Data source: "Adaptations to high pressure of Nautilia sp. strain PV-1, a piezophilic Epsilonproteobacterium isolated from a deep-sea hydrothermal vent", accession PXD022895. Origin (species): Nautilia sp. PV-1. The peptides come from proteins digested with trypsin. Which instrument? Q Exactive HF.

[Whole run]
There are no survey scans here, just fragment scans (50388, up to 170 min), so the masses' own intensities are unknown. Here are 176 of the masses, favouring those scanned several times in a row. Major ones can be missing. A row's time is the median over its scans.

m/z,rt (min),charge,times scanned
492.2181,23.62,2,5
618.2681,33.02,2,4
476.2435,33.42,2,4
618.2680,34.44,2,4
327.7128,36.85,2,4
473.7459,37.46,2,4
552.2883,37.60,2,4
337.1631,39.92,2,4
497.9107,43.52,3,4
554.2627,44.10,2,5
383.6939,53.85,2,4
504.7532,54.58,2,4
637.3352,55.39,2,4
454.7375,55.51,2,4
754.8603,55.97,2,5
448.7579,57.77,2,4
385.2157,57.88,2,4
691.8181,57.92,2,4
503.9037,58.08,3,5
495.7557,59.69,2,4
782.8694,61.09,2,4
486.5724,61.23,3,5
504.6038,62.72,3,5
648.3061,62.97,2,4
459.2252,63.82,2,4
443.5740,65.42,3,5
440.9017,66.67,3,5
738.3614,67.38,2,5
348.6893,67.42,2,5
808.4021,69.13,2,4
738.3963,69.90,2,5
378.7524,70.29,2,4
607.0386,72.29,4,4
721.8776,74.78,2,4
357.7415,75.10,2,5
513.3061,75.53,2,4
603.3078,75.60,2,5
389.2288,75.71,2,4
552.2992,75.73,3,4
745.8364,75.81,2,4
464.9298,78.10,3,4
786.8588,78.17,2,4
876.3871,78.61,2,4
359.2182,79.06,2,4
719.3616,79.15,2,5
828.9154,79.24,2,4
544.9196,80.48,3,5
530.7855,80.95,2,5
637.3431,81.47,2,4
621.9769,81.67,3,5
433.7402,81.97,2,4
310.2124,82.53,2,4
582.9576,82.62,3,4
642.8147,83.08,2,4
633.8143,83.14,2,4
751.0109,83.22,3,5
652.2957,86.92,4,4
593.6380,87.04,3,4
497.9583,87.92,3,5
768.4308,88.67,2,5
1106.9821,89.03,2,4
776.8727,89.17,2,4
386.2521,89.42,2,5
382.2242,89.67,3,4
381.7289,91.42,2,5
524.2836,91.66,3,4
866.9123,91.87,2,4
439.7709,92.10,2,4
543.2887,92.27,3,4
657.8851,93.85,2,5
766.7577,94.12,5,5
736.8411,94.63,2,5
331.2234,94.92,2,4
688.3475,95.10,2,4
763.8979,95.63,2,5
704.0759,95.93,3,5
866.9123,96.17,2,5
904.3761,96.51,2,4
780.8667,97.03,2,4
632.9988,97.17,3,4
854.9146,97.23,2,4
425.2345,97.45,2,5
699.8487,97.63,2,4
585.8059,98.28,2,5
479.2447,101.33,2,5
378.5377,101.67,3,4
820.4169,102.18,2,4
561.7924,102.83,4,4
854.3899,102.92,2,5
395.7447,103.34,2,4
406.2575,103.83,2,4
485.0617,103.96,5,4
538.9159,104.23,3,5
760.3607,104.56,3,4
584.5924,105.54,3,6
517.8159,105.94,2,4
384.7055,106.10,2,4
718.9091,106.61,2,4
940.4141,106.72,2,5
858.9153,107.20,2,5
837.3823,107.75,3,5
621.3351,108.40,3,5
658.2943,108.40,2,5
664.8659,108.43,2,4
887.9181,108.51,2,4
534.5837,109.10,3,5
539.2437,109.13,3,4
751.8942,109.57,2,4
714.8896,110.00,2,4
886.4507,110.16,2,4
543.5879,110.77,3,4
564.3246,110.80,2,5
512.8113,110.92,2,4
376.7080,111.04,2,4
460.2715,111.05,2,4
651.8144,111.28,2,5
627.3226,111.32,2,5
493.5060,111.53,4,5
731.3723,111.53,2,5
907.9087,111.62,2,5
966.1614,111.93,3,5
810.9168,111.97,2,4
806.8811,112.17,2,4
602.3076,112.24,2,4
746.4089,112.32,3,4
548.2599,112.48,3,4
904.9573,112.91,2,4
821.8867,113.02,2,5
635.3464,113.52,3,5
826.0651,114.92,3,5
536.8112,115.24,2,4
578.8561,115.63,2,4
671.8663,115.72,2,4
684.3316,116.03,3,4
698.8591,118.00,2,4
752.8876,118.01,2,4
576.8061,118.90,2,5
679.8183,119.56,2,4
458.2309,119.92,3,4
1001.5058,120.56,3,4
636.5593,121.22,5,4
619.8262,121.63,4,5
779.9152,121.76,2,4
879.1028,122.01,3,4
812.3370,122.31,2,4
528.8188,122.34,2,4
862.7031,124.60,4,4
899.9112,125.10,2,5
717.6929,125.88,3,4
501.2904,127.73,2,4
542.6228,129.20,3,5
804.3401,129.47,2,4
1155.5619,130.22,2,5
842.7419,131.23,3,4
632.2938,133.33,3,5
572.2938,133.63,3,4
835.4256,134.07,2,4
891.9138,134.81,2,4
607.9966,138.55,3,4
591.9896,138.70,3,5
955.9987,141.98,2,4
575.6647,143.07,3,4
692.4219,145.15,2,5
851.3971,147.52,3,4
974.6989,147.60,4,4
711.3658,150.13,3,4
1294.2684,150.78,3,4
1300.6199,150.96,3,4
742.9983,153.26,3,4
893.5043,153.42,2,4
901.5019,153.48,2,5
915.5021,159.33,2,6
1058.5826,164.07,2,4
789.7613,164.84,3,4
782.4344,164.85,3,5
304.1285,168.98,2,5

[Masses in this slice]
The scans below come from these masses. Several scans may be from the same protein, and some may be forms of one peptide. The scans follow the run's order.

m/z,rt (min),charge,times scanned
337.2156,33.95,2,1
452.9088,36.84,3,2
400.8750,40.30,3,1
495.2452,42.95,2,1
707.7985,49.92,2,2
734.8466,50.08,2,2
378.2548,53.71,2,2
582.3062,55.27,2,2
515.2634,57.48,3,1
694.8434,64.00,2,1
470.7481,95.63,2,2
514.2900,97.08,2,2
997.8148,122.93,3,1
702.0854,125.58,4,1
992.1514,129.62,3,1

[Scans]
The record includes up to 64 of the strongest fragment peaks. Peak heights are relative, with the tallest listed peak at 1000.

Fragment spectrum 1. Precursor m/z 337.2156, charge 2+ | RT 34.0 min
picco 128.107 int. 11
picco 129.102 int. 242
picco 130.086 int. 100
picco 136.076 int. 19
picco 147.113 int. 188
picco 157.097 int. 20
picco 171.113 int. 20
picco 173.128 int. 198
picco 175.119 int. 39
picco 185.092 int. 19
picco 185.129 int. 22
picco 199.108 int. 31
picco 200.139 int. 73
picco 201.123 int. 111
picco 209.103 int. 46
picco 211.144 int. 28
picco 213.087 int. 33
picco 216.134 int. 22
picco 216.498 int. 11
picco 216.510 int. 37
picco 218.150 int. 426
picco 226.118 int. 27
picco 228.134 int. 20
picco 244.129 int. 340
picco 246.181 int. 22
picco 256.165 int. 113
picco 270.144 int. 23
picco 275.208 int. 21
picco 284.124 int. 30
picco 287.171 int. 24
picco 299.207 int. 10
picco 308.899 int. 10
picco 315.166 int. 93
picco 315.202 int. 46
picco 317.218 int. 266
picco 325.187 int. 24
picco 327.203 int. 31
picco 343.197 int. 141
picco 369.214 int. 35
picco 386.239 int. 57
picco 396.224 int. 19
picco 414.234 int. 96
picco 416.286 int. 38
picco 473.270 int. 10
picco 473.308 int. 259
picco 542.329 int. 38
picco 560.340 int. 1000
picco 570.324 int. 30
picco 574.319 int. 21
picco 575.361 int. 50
Peaks accounted for: 129.102 is y1-H2O | 130.086 is y1-NH3 | 147.113 is y1 | 157.097 is int(GV) | 171.113 is int(VA) | 173.128 is a2 | 200.139 is y2-H2O | 201.123 is b2 | 218.150 is y2 | 226.118 is int(SGV-H2O) | 244.129 is int(SGV) | 256.165 is int(GVV) | 299.207 is y3-H2O | 317.218 is y3 | 327.203 is int(GVVA) | 343.197 is int(SGVV) | 416.286 is y4 | 473.308 is y5 | 542.329 is y6-H2O | 560.340 is y6
Match: ISGVVAK
Estimated confidence: confident, 99%
Source protein: glutamate synthase (NADPH) (NAMH_1569, B9L6G9, Nautilia profundicola)

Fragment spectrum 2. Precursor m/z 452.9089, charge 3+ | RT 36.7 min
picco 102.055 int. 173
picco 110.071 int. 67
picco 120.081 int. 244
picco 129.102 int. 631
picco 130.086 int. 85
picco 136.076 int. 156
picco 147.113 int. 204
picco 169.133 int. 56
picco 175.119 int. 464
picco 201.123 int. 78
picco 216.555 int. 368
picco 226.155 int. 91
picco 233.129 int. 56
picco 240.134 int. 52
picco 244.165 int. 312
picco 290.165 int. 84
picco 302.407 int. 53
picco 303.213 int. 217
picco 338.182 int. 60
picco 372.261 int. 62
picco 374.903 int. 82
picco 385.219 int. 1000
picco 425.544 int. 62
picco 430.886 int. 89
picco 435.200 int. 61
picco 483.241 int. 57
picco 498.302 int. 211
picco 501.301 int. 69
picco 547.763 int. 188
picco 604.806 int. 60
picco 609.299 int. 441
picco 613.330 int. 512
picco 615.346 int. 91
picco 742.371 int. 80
Peaks accounted for: 102.055 is Imm-E | 129.102 is y1-H2O | 130.086 is y1-NH3 | 147.113 is y1 | 226.155 is y2-H2O | 244.165 is y2 | 372.261 is y3 | 385.219 is b3 | 498.302 is b4 | 501.301 is y4 | 613.330 is b5 | 615.346 is y5 | 742.371 is b6
Match: RIDIDENEKPK
Estimated confidence: confident, 99%
Source protein: glutamate synthase (NADPH) (NAMH_1569, B9L6G9, Nautilia profundicola)

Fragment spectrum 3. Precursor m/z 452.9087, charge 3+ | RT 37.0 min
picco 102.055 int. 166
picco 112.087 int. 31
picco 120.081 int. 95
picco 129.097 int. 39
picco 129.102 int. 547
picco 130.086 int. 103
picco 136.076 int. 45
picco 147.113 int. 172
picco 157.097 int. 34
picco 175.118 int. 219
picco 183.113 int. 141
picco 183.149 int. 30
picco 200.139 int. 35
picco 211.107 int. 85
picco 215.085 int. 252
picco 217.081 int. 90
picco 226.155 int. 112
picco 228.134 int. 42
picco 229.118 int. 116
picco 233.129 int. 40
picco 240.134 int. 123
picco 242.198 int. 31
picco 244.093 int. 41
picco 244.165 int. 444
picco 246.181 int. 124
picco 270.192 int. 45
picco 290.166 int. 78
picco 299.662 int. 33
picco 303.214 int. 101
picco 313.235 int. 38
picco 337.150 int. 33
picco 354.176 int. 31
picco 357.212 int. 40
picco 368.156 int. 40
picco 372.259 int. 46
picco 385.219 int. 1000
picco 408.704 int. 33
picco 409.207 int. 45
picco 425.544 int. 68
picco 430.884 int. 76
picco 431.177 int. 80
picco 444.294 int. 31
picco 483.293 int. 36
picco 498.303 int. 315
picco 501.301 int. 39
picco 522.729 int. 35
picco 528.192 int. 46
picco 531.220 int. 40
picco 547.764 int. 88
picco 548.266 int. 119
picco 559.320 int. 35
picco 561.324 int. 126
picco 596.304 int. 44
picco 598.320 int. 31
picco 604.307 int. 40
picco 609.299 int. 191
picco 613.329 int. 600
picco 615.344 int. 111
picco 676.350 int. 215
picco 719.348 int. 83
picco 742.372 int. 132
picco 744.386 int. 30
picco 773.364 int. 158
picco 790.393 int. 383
The same precursor as scan 2 and at about the same time. Shared peaks include scan 2's b4, b5, b6, y1, y2, y3, y4 and y5.
Peaks accounted for: 102.055 is Imm-E | 112.087 is Imm-R-NH3 | 129.102 is y1-H2O | 130.086 is y1-NH3 | 147.113 is y1 | 226.155 is y2-H2O | 229.118 is int(ID) | 242.198 is a2 | 244.093 is int(EN) | 244.165 is y2 | 270.192 is b2 | 299.662 is y5-NH3^2 | 372.259 is y3 | 385.219 is b3 | 483.293 is y4-H2O | 498.303 is b4 | 501.301 is y4 | 596.304 is b5-NH3 | 598.320 is y5-NH3 | 613.329 is b5 | 615.344 is y5 | 742.372 is b6 | 744.386 is y6
Match: RIDIDENEKPK
Estimated confidence: confident, 99%
Source protein: glutamate synthase (NADPH) (NAMH_1569, B9L6G9, Nautilia profundicola)

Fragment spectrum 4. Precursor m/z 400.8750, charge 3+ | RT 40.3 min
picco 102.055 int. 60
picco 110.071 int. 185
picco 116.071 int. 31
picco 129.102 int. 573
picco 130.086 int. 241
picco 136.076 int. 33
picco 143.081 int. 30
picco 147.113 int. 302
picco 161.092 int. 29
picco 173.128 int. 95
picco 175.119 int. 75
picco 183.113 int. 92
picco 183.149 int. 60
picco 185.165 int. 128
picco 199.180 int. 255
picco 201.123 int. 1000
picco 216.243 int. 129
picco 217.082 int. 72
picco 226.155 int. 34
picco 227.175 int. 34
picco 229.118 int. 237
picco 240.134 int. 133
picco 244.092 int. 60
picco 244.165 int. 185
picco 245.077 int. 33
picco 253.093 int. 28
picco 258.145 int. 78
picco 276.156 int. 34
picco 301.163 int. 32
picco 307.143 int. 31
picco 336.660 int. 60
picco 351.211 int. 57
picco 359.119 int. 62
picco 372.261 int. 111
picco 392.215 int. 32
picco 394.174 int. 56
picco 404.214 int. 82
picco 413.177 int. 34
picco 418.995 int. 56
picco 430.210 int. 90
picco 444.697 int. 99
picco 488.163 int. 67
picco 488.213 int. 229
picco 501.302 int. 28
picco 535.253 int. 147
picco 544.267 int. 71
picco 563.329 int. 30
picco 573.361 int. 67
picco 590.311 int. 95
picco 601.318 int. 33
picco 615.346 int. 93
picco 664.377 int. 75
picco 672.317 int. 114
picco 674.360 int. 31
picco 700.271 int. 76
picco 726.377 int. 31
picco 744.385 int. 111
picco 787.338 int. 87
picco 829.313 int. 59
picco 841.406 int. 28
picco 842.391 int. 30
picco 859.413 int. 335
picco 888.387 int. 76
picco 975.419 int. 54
Against scan 3, the neutral mass is about 156.10 Da lighter. Shared peaks include scan 3's y1, y2, y3, y4, y5 and y6. Moved by the same mass: that scan's b3 to 229.118 (b2 here).
Peaks accounted for: 102.055 is Imm-E | 129.102 is y1-H2O | 130.086 is y1-NH3 | 147.113 is y1 | 201.123 is a2 | 217.082 is int(DE-CO) | 226.155 is y2-H2O | 229.118 is b2 | 240.134 is int(EK-H2O) | 244.092 is int(EN) | 244.165 is y2 | 245.077 is int(DE) | 258.145 is int(EK) | 359.119 is int(DEN) | 372.261 is y3 | 430.210 is y7^2 | 488.163 is int(DENE) | 501.302 is y4 | 544.267 is y9^2 | 615.346 is y5 | 726.377 is y6-H2O | 744.385 is y6 | 841.406 is y7-H2O | 842.391 is y7-NH3 | 859.413 is y7
Match: IDIDENEKPK
Estimated confidence: confident, 99%
Source protein: glutamate synthase (NADPH) (NAMH_1569, B9L6G9, Nautilia profundicola)

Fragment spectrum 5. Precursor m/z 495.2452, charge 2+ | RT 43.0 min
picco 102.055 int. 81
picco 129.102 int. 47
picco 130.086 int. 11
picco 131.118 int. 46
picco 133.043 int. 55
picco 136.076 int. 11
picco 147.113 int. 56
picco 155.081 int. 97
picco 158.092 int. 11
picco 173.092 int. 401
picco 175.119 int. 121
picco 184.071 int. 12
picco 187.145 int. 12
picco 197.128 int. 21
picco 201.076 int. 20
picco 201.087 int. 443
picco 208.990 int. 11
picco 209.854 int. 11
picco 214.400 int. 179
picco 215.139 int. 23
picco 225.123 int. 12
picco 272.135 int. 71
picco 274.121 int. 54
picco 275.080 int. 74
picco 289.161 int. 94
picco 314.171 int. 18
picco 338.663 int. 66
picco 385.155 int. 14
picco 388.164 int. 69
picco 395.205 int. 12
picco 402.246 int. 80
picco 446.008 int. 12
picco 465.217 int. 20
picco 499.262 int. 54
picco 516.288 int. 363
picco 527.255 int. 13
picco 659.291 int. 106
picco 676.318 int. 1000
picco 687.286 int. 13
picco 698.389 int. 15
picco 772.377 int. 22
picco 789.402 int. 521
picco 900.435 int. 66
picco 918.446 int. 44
Peaks accounted for: 102.055 is Imm-E | 133.043 is Imm-C(cam) | 158.092 is y1-NH3 | 173.092 is a2 | 175.119 is y1 | 201.087 is b2 | 272.135 is y2-NH3 | 274.121 is int(IC[Carbamidomethyl]) | 275.080 is int(C[Carbamidomethyl]N) | 289.161 is y2 | 314.171 is b3 | 338.663 is y5^2 | 388.164 is int(IC[Carbamidomethyl]N) | 395.205 is y6^2 | 402.246 is y3 | 499.262 is y4-NH3 | 516.288 is y4 | 659.291 is y5-NH3 | 676.318 is y5 | 772.377 is y6-NH3 | 789.402 is y6 | 900.435 is y7-H2O | 918.446 is y7
Match: AEIC[Carbamidomethyl]NLNR
Estimated confidence: confident, 99%
Source protein: glutamate synthase (NADPH) (NAMH_1569, B9L6G9, Nautilia profundicola)

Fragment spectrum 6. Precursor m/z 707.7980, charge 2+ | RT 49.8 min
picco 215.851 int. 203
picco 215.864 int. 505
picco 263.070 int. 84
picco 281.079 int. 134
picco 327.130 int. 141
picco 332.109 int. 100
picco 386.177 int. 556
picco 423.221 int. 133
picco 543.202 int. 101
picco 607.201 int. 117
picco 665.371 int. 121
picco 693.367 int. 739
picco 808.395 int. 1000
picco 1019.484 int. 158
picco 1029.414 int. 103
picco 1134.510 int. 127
Peaks accounted for: 263.070 is y2-H2O | 281.079 is y2 | 327.130 is int(DPN) | 332.109 is y3-CH4SO | 386.177 is b3 | 423.221 is int(PPLD) | 543.202 is y5-CH4SO | 607.201 is y5 | 665.371 is a6 | 693.367 is b6 | 808.395 is b7 | 1019.484 is b9 | 1029.414 is y9 | 1134.510 is b10
Match: DNRPPLDPNDM[Oxidation]D
Estimated confidence: probable, 90%
Source protein: glutamate synthase (NADPH) (NAMH_1569, B9L6G9, Nautilia profundicola)

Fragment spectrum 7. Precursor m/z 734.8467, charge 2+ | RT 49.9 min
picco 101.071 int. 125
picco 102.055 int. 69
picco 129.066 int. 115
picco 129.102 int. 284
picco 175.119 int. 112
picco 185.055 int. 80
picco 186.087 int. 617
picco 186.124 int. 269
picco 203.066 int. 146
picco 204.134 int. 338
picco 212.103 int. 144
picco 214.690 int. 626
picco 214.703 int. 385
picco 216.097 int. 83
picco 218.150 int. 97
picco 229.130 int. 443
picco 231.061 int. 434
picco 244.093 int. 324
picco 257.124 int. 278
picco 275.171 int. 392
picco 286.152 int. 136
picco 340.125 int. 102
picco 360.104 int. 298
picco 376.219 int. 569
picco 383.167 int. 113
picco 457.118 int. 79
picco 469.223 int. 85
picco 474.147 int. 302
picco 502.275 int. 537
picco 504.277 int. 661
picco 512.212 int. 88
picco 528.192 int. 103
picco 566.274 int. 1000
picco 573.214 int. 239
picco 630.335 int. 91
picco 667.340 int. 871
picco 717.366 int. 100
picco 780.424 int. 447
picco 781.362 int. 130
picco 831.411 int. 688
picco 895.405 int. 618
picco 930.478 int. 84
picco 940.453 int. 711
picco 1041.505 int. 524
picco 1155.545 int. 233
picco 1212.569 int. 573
Peaks accounted for: 101.071 is a2 | 129.066 is b2 | 129.102 is y1-H2O | 186.087 is b3 | 186.124 is y2-H2O | 204.134 is y2 | 216.097 is int(NT) | 229.130 is a4 | 257.124 is b4 | 275.171 is y3 | 376.219 is y4 | 504.277 is y6 | 512.212 is b7-NH3 | 667.340 is y7 | 780.424 is y8 | 940.453 is y9 | 1041.505 is y10 | 1155.545 is y11 | 1212.569 is y12
Match: GAGAGNTC[Carbamidomethyl]LYGATAGK
Estimated confidence: confident, 99%
Source protein: glutamate synthase (NADPH) (NAMH_1569, B9L6G9, Nautilia profundicola)

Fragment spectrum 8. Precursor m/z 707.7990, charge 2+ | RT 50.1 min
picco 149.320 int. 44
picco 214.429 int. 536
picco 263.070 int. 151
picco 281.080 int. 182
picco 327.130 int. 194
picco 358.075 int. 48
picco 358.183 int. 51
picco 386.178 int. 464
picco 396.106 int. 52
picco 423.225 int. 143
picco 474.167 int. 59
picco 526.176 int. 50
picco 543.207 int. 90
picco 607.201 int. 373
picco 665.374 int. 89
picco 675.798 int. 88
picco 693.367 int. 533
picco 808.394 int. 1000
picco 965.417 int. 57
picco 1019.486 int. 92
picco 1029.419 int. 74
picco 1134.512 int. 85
The same precursor as scan 6 and at about the same time. The peaks in common include scan 6's b3, b6, b7, b9, b10, y2, y5 and y9.
Peaks accounted for: 263.070 is y2-H2O | 281.080 is y2 | 327.130 is int(DPN) | 358.183 is a3 | 386.178 is b3 | 396.106 is y3 | 423.225 is int(PPLD) | 474.167 is int(PNDM[Oxidation]) | 543.207 is y5-CH4SO | 607.201 is y5 | 665.374 is a6 | 675.798 is p-CH4SO^2 | 693.367 is b6 | 808.394 is b7 | 965.417 is y9-CH4SO | 1019.486 is b9 | 1029.419 is y9 | 1134.512 is b10
Match: DNRPPLDPNDM[Oxidation]D
Estimated confidence: probable, 90%
Source protein: glutamate synthase (NADPH) (NAMH_1569, B9L6G9, Nautilia profundicola)

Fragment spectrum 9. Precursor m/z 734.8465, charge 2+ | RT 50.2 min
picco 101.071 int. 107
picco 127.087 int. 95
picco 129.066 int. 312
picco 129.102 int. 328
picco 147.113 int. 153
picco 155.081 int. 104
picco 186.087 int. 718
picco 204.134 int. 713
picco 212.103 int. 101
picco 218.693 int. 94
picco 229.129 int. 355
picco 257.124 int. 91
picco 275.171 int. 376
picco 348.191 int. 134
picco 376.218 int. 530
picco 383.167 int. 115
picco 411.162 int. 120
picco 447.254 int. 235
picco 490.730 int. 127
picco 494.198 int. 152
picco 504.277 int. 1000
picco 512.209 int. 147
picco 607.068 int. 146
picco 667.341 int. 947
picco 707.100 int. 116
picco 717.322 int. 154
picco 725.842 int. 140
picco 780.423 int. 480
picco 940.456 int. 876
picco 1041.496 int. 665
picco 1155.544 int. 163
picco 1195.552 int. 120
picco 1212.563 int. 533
The same precursor as scan 7 and at about the same time. The peaks in common include that scan's y4, y6, y7, y8, y9, y10, y11 and y12.
Peaks accounted for: 101.071 is a2 | 129.066 is b2 | 129.102 is y1-H2O | 147.113 is y1 | 186.087 is b3 | 204.134 is y2 | 229.129 is a4 | 257.124 is b4 | 275.171 is y3 | 376.218 is y4 | 411.162 is b6-NH3 | 447.254 is y5 | 504.277 is y6 | 512.209 is b7-NH3 | 667.341 is y7 | 725.842 is p-H2O^2 | 780.423 is y8 | 940.456 is y9 | 1041.496 is y10 | 1155.544 is y11 | 1212.563 is y12
Match: GAGAGNTC[Carbamidomethyl]LYGATAGK
Estimated confidence: confident, 99%
Source protein: glutamate synthase (NADPH) (NAMH_1569, B9L6G9, Nautilia profundicola)

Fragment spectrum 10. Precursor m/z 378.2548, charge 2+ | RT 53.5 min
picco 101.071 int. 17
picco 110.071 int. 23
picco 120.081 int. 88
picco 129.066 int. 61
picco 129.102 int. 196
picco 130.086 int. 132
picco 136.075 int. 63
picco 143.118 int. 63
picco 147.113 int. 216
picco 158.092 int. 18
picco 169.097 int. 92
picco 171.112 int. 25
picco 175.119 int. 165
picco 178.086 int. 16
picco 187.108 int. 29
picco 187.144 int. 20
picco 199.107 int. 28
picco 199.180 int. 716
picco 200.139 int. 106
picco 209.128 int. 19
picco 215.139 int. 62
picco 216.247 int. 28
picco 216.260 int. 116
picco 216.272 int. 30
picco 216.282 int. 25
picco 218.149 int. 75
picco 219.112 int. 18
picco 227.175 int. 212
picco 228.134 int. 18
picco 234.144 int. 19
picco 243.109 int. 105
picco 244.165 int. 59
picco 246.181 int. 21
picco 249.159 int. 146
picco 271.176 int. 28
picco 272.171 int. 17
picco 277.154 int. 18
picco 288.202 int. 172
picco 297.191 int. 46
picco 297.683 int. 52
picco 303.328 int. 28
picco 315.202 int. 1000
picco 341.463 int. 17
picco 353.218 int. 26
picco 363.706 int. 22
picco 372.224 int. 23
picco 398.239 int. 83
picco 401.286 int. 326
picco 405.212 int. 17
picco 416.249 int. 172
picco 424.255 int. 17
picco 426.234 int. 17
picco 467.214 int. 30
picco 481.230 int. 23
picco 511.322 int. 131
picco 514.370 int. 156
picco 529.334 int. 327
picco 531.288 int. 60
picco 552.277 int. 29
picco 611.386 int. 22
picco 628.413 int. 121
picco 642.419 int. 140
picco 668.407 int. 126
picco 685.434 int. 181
Peaks accounted for: 129.102 is y1-H2O | 130.086 is y1-NH3 | 147.113 is y1 | 169.097 is int(PA) | 171.112 is int(TP-CO) | 187.144 is int(IT-CO) | 199.107 is int(TP) | 199.180 is a2 | 200.139 is y2-H2O | 215.139 is int(IT) | 218.149 is y2 | 227.175 is b2 | 297.191 is y3-H2O | 315.202 is y3 | 398.239 is y4-H2O | 416.249 is y4 | 511.322 is y5-H2O | 529.334 is y5 | 642.419 is y6
Match: IIITPAK
Estimated confidence: confident, 99%
Source protein: glutamate synthase (NADPH) (NAMH_1569, B9L6G9, Nautilia profundicola)

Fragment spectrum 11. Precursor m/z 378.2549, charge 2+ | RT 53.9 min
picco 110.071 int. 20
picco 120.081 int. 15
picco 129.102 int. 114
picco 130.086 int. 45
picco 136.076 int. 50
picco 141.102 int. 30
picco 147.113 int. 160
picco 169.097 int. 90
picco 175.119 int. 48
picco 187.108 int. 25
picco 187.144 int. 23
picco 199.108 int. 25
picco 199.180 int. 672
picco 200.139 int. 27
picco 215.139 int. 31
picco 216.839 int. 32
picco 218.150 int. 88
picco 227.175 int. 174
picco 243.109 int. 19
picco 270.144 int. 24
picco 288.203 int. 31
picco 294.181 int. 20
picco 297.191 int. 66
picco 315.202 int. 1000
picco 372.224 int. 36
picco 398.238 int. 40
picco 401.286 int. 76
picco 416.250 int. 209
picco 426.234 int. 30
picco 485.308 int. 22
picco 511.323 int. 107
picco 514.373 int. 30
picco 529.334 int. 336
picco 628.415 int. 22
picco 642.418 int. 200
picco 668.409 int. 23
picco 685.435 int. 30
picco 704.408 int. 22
The same precursor as scan 10 and at about the same time. The peaks in common include that scan's b2, y1, y2, y3, y4, y5 and y6.
Peaks accounted for: 129.102 is y1-H2O | 130.086 is y1-NH3 | 141.102 is int(PA-CO) | 147.113 is y1 | 169.097 is int(PA) | 187.144 is int(IT-CO) | 199.108 is int(TP) | 199.180 is a2 | 200.139 is y2-H2O | 215.139 is int(IT) | 218.150 is y2 | 227.175 is b2 | 270.144 is int(TPA) | 297.191 is y3-H2O | 315.202 is y3 | 398.238 is y4-H2O | 416.250 is y4 | 511.323 is y5-H2O | 529.334 is y5 | 642.418 is y6
Match: IIITPAK
Estimated confidence: confident, 99%
Source protein: glutamate synthase (NADPH) (NAMH_1569, B9L6G9, Nautilia profundicola)

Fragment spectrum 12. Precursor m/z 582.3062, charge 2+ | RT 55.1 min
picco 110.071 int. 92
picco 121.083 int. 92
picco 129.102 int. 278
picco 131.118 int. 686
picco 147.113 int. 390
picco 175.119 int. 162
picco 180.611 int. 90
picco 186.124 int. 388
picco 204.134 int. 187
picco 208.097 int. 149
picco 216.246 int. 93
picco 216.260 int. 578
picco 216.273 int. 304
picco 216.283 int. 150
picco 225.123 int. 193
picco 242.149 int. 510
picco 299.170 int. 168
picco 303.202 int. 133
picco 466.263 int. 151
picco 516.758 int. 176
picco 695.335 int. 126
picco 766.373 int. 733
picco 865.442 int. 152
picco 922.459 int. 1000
Peaks accounted for: 129.102 is y1-H2O | 147.113 is y1 | 186.124 is y2-H2O | 204.134 is y2 | 225.123 is b2-NH3 | 242.149 is b2 | 299.170 is b3 | 303.202 is y3 | 466.263 is y4 | 516.758 is y10-H2O^2 | 695.335 is y6 | 766.373 is y7 | 865.442 is y8 | 922.459 is y9
Match: LQGVANDYVGK
Estimated confidence: confident, 99%
Source protein: glutamate synthase (NADPH) (NAMH_1569, B9L6G9, Nautilia profundicola)

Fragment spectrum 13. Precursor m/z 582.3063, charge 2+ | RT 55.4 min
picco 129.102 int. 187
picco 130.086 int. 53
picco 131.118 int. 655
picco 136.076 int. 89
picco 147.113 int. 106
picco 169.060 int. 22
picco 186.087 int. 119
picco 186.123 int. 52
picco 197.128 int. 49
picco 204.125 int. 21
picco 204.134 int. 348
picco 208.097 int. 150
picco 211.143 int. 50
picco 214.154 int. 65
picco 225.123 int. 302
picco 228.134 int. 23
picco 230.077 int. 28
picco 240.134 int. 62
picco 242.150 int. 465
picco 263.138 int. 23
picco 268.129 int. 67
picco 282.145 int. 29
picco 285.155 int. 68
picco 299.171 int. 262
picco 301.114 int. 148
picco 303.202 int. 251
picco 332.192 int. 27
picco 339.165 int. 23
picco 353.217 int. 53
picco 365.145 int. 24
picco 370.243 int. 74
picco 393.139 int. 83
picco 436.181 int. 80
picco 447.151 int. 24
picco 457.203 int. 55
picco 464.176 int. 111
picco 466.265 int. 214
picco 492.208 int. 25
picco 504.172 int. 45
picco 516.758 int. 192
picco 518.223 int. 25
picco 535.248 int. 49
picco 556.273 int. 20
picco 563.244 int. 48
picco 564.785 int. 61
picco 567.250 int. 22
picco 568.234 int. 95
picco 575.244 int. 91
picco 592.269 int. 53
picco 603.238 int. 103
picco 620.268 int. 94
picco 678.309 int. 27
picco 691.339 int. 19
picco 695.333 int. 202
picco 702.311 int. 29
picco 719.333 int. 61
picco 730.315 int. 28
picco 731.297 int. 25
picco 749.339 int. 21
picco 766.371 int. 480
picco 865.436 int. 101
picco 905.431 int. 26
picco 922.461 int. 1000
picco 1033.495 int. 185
Same precursor as scan 12 and at about the same time. Recurring here: that scan's y1, y2, y3, y4, y6, y7, y8 and y9.
Peaks accounted for: 129.102 is y1-H2O | 130.086 is y1-NH3 | 136.076 is Imm-Y | 147.113 is y1 | 186.087 is int(QG) | 186.123 is y2-H2O | 204.134 is y2 | 214.154 is a2 | 225.123 is b2-NH3 | 228.134 is int(GVA) | 230.077 is int(ND) | 242.150 is b2 | 263.138 is int(YV) | 282.145 is b3-NH3 | 285.155 is int(QGV) | 299.171 is b3 | 301.114 is int(AND) | 303.202 is y3 | 339.165 is y6-H2O^2 | 393.139 is int(NDY) | 464.176 is int(ANDY) | 466.265 is y4 | 492.208 is int(NDYV) | 516.758 is y10-H2O^2 | 678.309 is y6-NH3 | 695.333 is y6 | 749.339 is y7-NH3 | 766.371 is y7 | 865.436 is y8 | 905.431 is y9-NH3 | 922.461 is y9 | 1033.495 is y10-NH3
Match: LQGVANDYVGK
Estimated confidence: confident, 99%
Source protein: glutamate synthase (NADPH) (NAMH_1569, B9L6G9, Nautilia profundicola)

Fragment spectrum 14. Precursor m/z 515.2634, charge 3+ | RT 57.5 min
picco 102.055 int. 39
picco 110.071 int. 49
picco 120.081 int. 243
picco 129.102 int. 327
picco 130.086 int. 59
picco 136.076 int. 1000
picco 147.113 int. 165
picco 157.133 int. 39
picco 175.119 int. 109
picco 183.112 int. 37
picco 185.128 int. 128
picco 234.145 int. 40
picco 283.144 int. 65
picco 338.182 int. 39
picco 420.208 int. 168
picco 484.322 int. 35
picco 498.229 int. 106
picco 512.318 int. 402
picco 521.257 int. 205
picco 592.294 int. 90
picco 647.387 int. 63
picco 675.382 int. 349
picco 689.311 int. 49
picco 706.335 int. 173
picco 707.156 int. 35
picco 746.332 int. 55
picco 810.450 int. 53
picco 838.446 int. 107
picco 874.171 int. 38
Peaks accounted for: 102.055 is Imm-E | 129.102 is y1-H2O | 130.086 is y1-NH3 | 136.076 is Imm-Y | 147.113 is y1 | 420.208 is y4 | 484.322 is a4 | 512.318 is b4 | 521.257 is y5 | 592.294 is y6 | 647.387 is a5 | 675.382 is b5 | 689.311 is y7-NH3 | 706.335 is y7 | 810.450 is a6 | 838.446 is b6
Match: RLIEYYNATGSEK
Estimated confidence: confident, 99%
Source protein: glutamate synthase (NADPH) (NAMH_1569, B9L6G9, Nautilia profundicola)

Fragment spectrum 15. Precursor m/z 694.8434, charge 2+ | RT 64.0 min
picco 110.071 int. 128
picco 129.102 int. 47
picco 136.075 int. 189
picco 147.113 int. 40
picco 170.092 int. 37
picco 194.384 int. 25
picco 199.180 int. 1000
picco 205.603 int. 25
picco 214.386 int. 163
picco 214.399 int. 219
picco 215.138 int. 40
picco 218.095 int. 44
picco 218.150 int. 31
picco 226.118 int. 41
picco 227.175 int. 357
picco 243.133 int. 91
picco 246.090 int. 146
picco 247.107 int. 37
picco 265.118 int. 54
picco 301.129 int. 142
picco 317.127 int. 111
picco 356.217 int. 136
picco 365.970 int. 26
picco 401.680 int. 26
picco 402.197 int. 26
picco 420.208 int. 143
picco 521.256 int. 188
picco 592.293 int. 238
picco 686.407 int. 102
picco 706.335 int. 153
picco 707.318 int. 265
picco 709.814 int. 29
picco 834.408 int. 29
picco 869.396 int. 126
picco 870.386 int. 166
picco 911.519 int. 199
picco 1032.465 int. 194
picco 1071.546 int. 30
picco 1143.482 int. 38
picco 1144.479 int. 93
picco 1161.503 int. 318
Peaks accounted for: 129.102 is y1-H2O | 136.075 is Imm-Y | 147.113 is y1 | 199.180 is a2 | 215.138 is int(IE-CO) | 227.175 is b2 | 243.133 is int(IE) | 356.217 is b3 | 402.197 is y4-H2O | 420.208 is y4 | 521.256 is y5 | 592.293 is y6 | 706.335 is y7 | 869.396 is y8 | 1032.465 is y9 | 1144.479 is y10-NH3 | 1161.503 is y10
Match: LIEYYNATGSEK at M+1
Estimated confidence: confident, 99%
Source protein: glutamate synthase (NADPH) (NAMH_1569, B9L6G9, Nautilia profundicola)

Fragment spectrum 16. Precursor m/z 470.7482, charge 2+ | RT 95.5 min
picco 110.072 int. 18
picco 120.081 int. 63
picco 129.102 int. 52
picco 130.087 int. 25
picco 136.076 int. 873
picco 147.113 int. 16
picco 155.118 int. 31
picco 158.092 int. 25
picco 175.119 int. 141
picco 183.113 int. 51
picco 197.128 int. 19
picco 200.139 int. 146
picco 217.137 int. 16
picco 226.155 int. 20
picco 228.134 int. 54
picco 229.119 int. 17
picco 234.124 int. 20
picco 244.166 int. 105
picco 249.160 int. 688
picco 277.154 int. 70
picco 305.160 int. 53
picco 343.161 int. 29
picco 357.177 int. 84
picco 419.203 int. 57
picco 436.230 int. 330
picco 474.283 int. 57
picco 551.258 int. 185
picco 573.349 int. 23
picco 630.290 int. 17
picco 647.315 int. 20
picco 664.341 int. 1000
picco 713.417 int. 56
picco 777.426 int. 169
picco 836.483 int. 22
Peaks accounted for: 120.081 is Imm-F | 136.076 is Imm-Y | 158.092 is y1-NH3 | 175.119 is y1 | 229.119 is int(LD) | 249.160 is a2 | 277.154 is b2 | 305.160 is y2-NH3 | 343.161 is int(LDN) | 419.203 is y3-NH3 | 436.230 is y3 | 551.258 is y4 | 647.315 is y5-NH3 | 664.341 is y5 | 777.426 is y6
Match: YILDNFR
Estimated confidence: confident, 99%
Source protein: glutamate synthase (NADPH) (NAMH_1569, B9L6G9, Nautilia profundicola)

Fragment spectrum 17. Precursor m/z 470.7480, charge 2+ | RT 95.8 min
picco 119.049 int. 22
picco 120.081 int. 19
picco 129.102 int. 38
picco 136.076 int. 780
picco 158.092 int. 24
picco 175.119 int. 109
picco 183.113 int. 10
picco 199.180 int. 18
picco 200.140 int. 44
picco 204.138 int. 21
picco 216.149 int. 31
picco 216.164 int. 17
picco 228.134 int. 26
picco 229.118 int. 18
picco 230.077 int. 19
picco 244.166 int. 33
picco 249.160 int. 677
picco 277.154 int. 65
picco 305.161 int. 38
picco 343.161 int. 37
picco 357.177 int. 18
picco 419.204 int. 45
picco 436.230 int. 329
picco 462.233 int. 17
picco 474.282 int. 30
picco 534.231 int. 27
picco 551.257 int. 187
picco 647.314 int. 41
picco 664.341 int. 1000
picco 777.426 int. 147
Same precursor as scan 16 and at about the same time. Recurring here: that scan's b2, y1, y3, y4, y5 and y6.
Peaks accounted for: 120.081 is Imm-F | 136.076 is Imm-Y | 158.092 is y1-NH3 | 175.119 is y1 | 229.118 is int(LD) | 230.077 is int(DN) | 249.160 is a2 | 277.154 is b2 | 305.161 is y2-NH3 | 343.161 is int(LDN) | 419.204 is y3-NH3 | 436.230 is y3 | 462.233 is p-NH3^2 | 534.231 is y4-NH3 | 551.257 is y4 | 647.314 is y5-NH3 | 664.341 is y5 | 777.426 is y6
Match: YILDNFR
Estimated confidence: confident, 99%
Source protein: glutamate synthase (NADPH) (NAMH_1569, B9L6G9, Nautilia profundicola)

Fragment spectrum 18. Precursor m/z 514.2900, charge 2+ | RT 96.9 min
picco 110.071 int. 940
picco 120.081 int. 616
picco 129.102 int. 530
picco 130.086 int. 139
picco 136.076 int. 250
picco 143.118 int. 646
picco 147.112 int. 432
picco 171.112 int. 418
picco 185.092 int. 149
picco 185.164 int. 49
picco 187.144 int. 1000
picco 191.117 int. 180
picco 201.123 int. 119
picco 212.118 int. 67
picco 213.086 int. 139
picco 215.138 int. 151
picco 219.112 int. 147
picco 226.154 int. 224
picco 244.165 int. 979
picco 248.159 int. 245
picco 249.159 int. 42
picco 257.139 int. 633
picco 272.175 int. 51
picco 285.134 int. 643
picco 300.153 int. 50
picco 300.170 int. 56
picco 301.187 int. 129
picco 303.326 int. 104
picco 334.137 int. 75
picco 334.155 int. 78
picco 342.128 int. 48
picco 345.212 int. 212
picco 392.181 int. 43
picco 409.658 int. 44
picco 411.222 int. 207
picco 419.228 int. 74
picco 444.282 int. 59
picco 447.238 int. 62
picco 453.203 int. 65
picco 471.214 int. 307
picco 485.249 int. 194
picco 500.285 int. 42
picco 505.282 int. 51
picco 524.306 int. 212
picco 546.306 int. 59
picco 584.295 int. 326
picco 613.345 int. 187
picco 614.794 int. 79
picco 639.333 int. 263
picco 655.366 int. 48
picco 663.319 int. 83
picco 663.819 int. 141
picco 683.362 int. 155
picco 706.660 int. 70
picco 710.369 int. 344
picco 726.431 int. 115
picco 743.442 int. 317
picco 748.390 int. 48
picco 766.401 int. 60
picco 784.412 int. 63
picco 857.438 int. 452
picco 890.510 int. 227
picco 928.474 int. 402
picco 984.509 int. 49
Peaks accounted for: 110.071 is Imm-H | 120.081 is Imm-F | 129.102 is y1-H2O | 130.086 is y1-NH3 | 147.112 is y1 | 201.123 is int(VT) | 226.154 is y2-H2O | 244.165 is y2 | 257.139 is a2 | 272.175 is int(WL-CO) | 285.134 is b2 | 300.170 is int(WL) | 334.155 is int(FW) | 345.212 is y3 | 444.282 is y4 | 447.238 is int(FWL) | 453.203 is b3-H2O | 471.214 is b3 | 500.285 is int(WLVT) | 505.282 is p-H2O^2 | 546.306 is int(FWLV) | 584.295 is b4 | 655.366 is a5 | 683.362 is b5 | 743.442 is y6 | 766.401 is b6-H2O | 784.412 is b6 | 890.510 is y7
Match: HFWLVTPK
Estimated confidence: confident, 99%
Source protein: glutamate synthase (NADPH) (NAMH_1569, B9L6G9, Nautilia profundicola)

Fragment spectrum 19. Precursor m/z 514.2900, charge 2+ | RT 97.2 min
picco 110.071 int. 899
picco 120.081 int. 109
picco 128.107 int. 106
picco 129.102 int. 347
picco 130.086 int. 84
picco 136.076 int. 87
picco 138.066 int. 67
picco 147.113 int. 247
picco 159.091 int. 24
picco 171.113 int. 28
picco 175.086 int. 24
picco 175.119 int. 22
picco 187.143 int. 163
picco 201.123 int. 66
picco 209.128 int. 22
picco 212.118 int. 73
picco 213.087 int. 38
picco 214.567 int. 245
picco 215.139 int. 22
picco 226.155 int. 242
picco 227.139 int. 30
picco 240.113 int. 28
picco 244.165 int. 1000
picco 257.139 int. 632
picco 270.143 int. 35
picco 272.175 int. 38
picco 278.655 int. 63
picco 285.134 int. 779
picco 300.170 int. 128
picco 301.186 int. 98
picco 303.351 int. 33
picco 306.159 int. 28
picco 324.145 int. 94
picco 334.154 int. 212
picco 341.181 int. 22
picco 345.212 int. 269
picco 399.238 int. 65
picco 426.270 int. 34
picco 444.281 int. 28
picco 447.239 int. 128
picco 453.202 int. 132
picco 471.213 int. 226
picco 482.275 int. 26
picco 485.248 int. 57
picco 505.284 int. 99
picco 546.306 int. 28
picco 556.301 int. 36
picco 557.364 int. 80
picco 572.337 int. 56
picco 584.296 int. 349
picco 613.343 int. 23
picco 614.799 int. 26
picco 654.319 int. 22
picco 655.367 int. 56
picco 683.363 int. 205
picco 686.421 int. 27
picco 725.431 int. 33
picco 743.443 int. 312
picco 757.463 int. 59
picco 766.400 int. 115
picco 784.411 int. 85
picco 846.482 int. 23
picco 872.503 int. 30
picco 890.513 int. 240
Same precursor as scan 18 and at about the same time. The peaks in common include that scan's b5, b6, y1, y2, y3, y4, y6 and y7.
Peaks accounted for: 110.071 is Imm-H | 120.081 is Imm-F | 129.102 is y1-H2O | 130.086 is y1-NH3 | 147.113 is y1 | 159.091 is Imm-W | 201.123 is int(VT) | 226.155 is y2-H2O | 227.139 is y2-NH3 | 244.165 is y2 | 257.139 is a2 | 272.175 is int(WL-CO) | 285.134 is b2 | 300.170 is int(WL) | 306.159 is int(FW-CO) | 334.154 is int(FW) | 345.212 is y3 | 399.238 is int(WLV) | 426.270 is y4-H2O | 444.281 is y4 | 447.239 is int(FWL) | 453.202 is b3-H2O | 471.213 is b3 | 505.284 is p-H2O^2 | 546.306 is int(FWLV) | 556.301 is a4 | 557.364 is y5 | 584.296 is b4 | 655.367 is a5 | 683.363 is b5 | 725.431 is y6-H2O | 743.443 is y6 | 766.400 is b6-H2O | 784.411 is b6 | 872.503 is y7-H2O | 890.513 is y7
Match: HFWLVTPK
Estimated confidence: confident, 99%
Source protein: glutamate synthase (NADPH) (NAMH_1569, B9L6G9, Nautilia profundicola)

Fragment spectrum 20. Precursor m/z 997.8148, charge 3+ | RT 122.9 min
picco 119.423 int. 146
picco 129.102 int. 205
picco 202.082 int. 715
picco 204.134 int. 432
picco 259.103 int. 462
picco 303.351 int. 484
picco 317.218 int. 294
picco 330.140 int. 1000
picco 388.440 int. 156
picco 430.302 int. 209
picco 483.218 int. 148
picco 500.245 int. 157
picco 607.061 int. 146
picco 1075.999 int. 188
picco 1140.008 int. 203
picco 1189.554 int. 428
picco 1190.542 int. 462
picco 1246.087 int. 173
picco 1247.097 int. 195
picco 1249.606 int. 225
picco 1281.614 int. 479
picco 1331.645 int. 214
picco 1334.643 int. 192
Peaks accounted for: 129.102 is y1-H2O | 202.082 is b2 | 204.134 is y2 | 259.103 is b3 | 317.218 is y3 | 330.140 is b4 | 430.302 is y4 | 483.218 is b6-NH3 | 500.245 is b6 | 1140.008 is y21^2 | 1189.554 is y22^2 | 1246.087 is y23^2 | 1249.606 is y24-CH4SO^2 | 1281.614 is y24^2
Match: NSGAVAIVEGTGDHPC[Carbamidomethyl]EYM[Oxidation]TGGEVIILGK at M+1
Estimated confidence: probable, 90%
Source protein: glutamate synthase (NADPH) (NAMH_1569, B9L6G9, Nautilia profundicola)

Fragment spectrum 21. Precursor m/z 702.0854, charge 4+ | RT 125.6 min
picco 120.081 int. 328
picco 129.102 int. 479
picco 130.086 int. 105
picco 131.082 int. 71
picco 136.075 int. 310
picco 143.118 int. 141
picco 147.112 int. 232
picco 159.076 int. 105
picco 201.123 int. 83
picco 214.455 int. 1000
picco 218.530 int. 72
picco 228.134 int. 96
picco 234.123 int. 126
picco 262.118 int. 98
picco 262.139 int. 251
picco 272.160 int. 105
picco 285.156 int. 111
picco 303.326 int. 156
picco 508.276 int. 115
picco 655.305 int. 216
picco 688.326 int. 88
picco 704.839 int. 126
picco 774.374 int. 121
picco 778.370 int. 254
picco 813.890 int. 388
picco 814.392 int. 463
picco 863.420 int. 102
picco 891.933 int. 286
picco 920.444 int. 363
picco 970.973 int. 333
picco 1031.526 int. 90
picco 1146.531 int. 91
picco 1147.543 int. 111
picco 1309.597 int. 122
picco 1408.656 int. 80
Peaks accounted for: 120.081 is Imm-F | 129.102 is y1-H2O | 130.086 is y1-NH3 | 131.082 is a2 | 136.075 is Imm-Y | 147.112 is y1 | 159.076 is b2 | 228.134 is int(IN) | 234.123 is int(NF-CO) | 262.118 is int(NF) | 262.139 is y2 | 272.160 is b3 | 285.156 is int(GIN) | 508.276 is y4 | 655.305 is y10^2 | 704.839 is y11^2 | 774.374 is y6 | 778.370 is y12^2 | 813.890 is y13^2 | 814.392 is y13^2 isotope | 863.420 is y14^2 | 891.933 is y15^2 | 920.444 is y16^2 | 970.973 is y17^2 | 1031.526 is y8 | 1146.531 is y9 | 1147.543 is y9 isotope | 1309.597 is y10 | 1408.656 is y11
Match: TGINFGAGM[Oxidation]TGGVAFVYDKEHEFVDK
Estimated confidence: confident, 99%
Source protein: glutamate synthase (NADPH) (NAMH_1569, B9L6G9, Nautilia profundicola)

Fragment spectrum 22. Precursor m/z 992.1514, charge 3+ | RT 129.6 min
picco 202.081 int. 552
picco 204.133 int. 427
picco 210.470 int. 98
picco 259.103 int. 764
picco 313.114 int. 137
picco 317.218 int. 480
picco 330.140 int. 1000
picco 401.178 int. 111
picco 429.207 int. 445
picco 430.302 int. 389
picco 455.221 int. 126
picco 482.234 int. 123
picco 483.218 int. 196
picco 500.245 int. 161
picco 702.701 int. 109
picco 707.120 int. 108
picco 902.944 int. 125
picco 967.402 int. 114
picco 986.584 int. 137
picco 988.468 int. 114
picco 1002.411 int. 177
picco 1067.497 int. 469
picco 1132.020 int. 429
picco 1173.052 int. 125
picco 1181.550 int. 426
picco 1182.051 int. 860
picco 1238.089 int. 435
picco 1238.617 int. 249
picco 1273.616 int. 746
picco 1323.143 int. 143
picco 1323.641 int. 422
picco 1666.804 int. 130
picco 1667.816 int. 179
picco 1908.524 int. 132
Peaks accounted for: 202.081 is b2 | 204.133 is y2 | 259.103 is b3 | 313.114 is b4-NH3 | 317.218 is y3 | 330.140 is b4 | 429.207 is b5 | 430.302 is y4 | 482.234 is b6-H2O | 483.218 is b6-NH3 | 500.245 is b6 | 986.584 is y10 | 988.468 is y18^2 | 1067.497 is y20^2 | 1132.020 is y21^2 | 1181.550 is y22^2 | 1182.051 is y22^2 isotope | 1238.089 is y23^2 | 1273.616 is y24^2 | 1323.143 is y25^2 | 1323.641 is y25^2 isotope | 1666.804 is y15 | 1667.816 is y15 isotope
Match: NSGAVAIVEGTGDHPC[Carbamidomethyl]EYMTGGEVIILGK
Estimated confidence: confident, 99%
Source protein: glutamate synthase (NADPH) (NAMH_1569, B9L6G9, Nautilia profundicola)

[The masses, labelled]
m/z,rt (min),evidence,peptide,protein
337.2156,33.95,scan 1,ISGVVAK,glutamate synthase (NADPH) (B9L6G9)
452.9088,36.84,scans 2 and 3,RIDIDENEKPK,glutamate synthase (NADPH) (B9L6G9)
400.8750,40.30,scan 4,IDIDENEKPK,glutamate synthase (NADPH) (B9L6G9)
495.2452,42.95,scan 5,AEIC[Carbamidomethyl]NLNR,glutamate synthase (NADPH) (B9L6G9)
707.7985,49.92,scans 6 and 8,DNRPPLDPNDM[Oxidation]D,glutamate synthase (NADPH) (B9L6G9)
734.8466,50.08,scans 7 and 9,GAGAGNTC[Carbamidomethyl]LYGATAGK,glutamate synthase (NADPH) (B9L6G9)
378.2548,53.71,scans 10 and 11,IIITPAK,glutamate synthase (NADPH) (B9L6G9)
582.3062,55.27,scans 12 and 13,LQGVANDYVGK,glutamate synthase (NADPH) (B9L6G9)
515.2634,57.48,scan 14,RLIEYYNATGSEK,glutamate synthase (NADPH) (B9L6G9)
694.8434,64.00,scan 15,LIEYYNATGSEK at M+1,glutamate synthase (NADPH) (B9L6G9)
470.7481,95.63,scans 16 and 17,YILDNFR,glutamate synthase (NADPH) (B9L6G9)
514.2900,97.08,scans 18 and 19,HFWLVTPK,glutamate synthase (NADPH) (B9L6G9)
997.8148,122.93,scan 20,NSGAVAIVEGTGDHPC[Carbamidomethyl]EYM[Oxidation]TGGEVIILGK at M+1,glutamate synthase (NADPH) (B9L6G9)
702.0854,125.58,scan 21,TGINFGAGM[Oxidation]TGGVAFVYDKEHEFVDK,glutamate synthase (NADPH) (B9L6G9)
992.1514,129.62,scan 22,NSGAVAIVEGTGDHPC[Carbamidomethyl]EYMTGGEVIILGK,glutamate synthase (NADPH) (B9L6G9)

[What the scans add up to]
- Scans 1, 2, 3, 4, 5, 6, 7, 8, 9, 10, 11, 12, 13, 14, 15, 16, 17, 18, 19, 20, 21 and 22: 14 peptides of glutamate synthase (NADPH) (NAMH_1569, B9L6G9, Nautilia profundicola). These scans cover residues 1224-1231, 1237-1243, 1279-1289, 1296-1318, 1333-1387, 1397-1407, 1413-1425, 1428-1434 and 1439-1458 of its 1458 residues.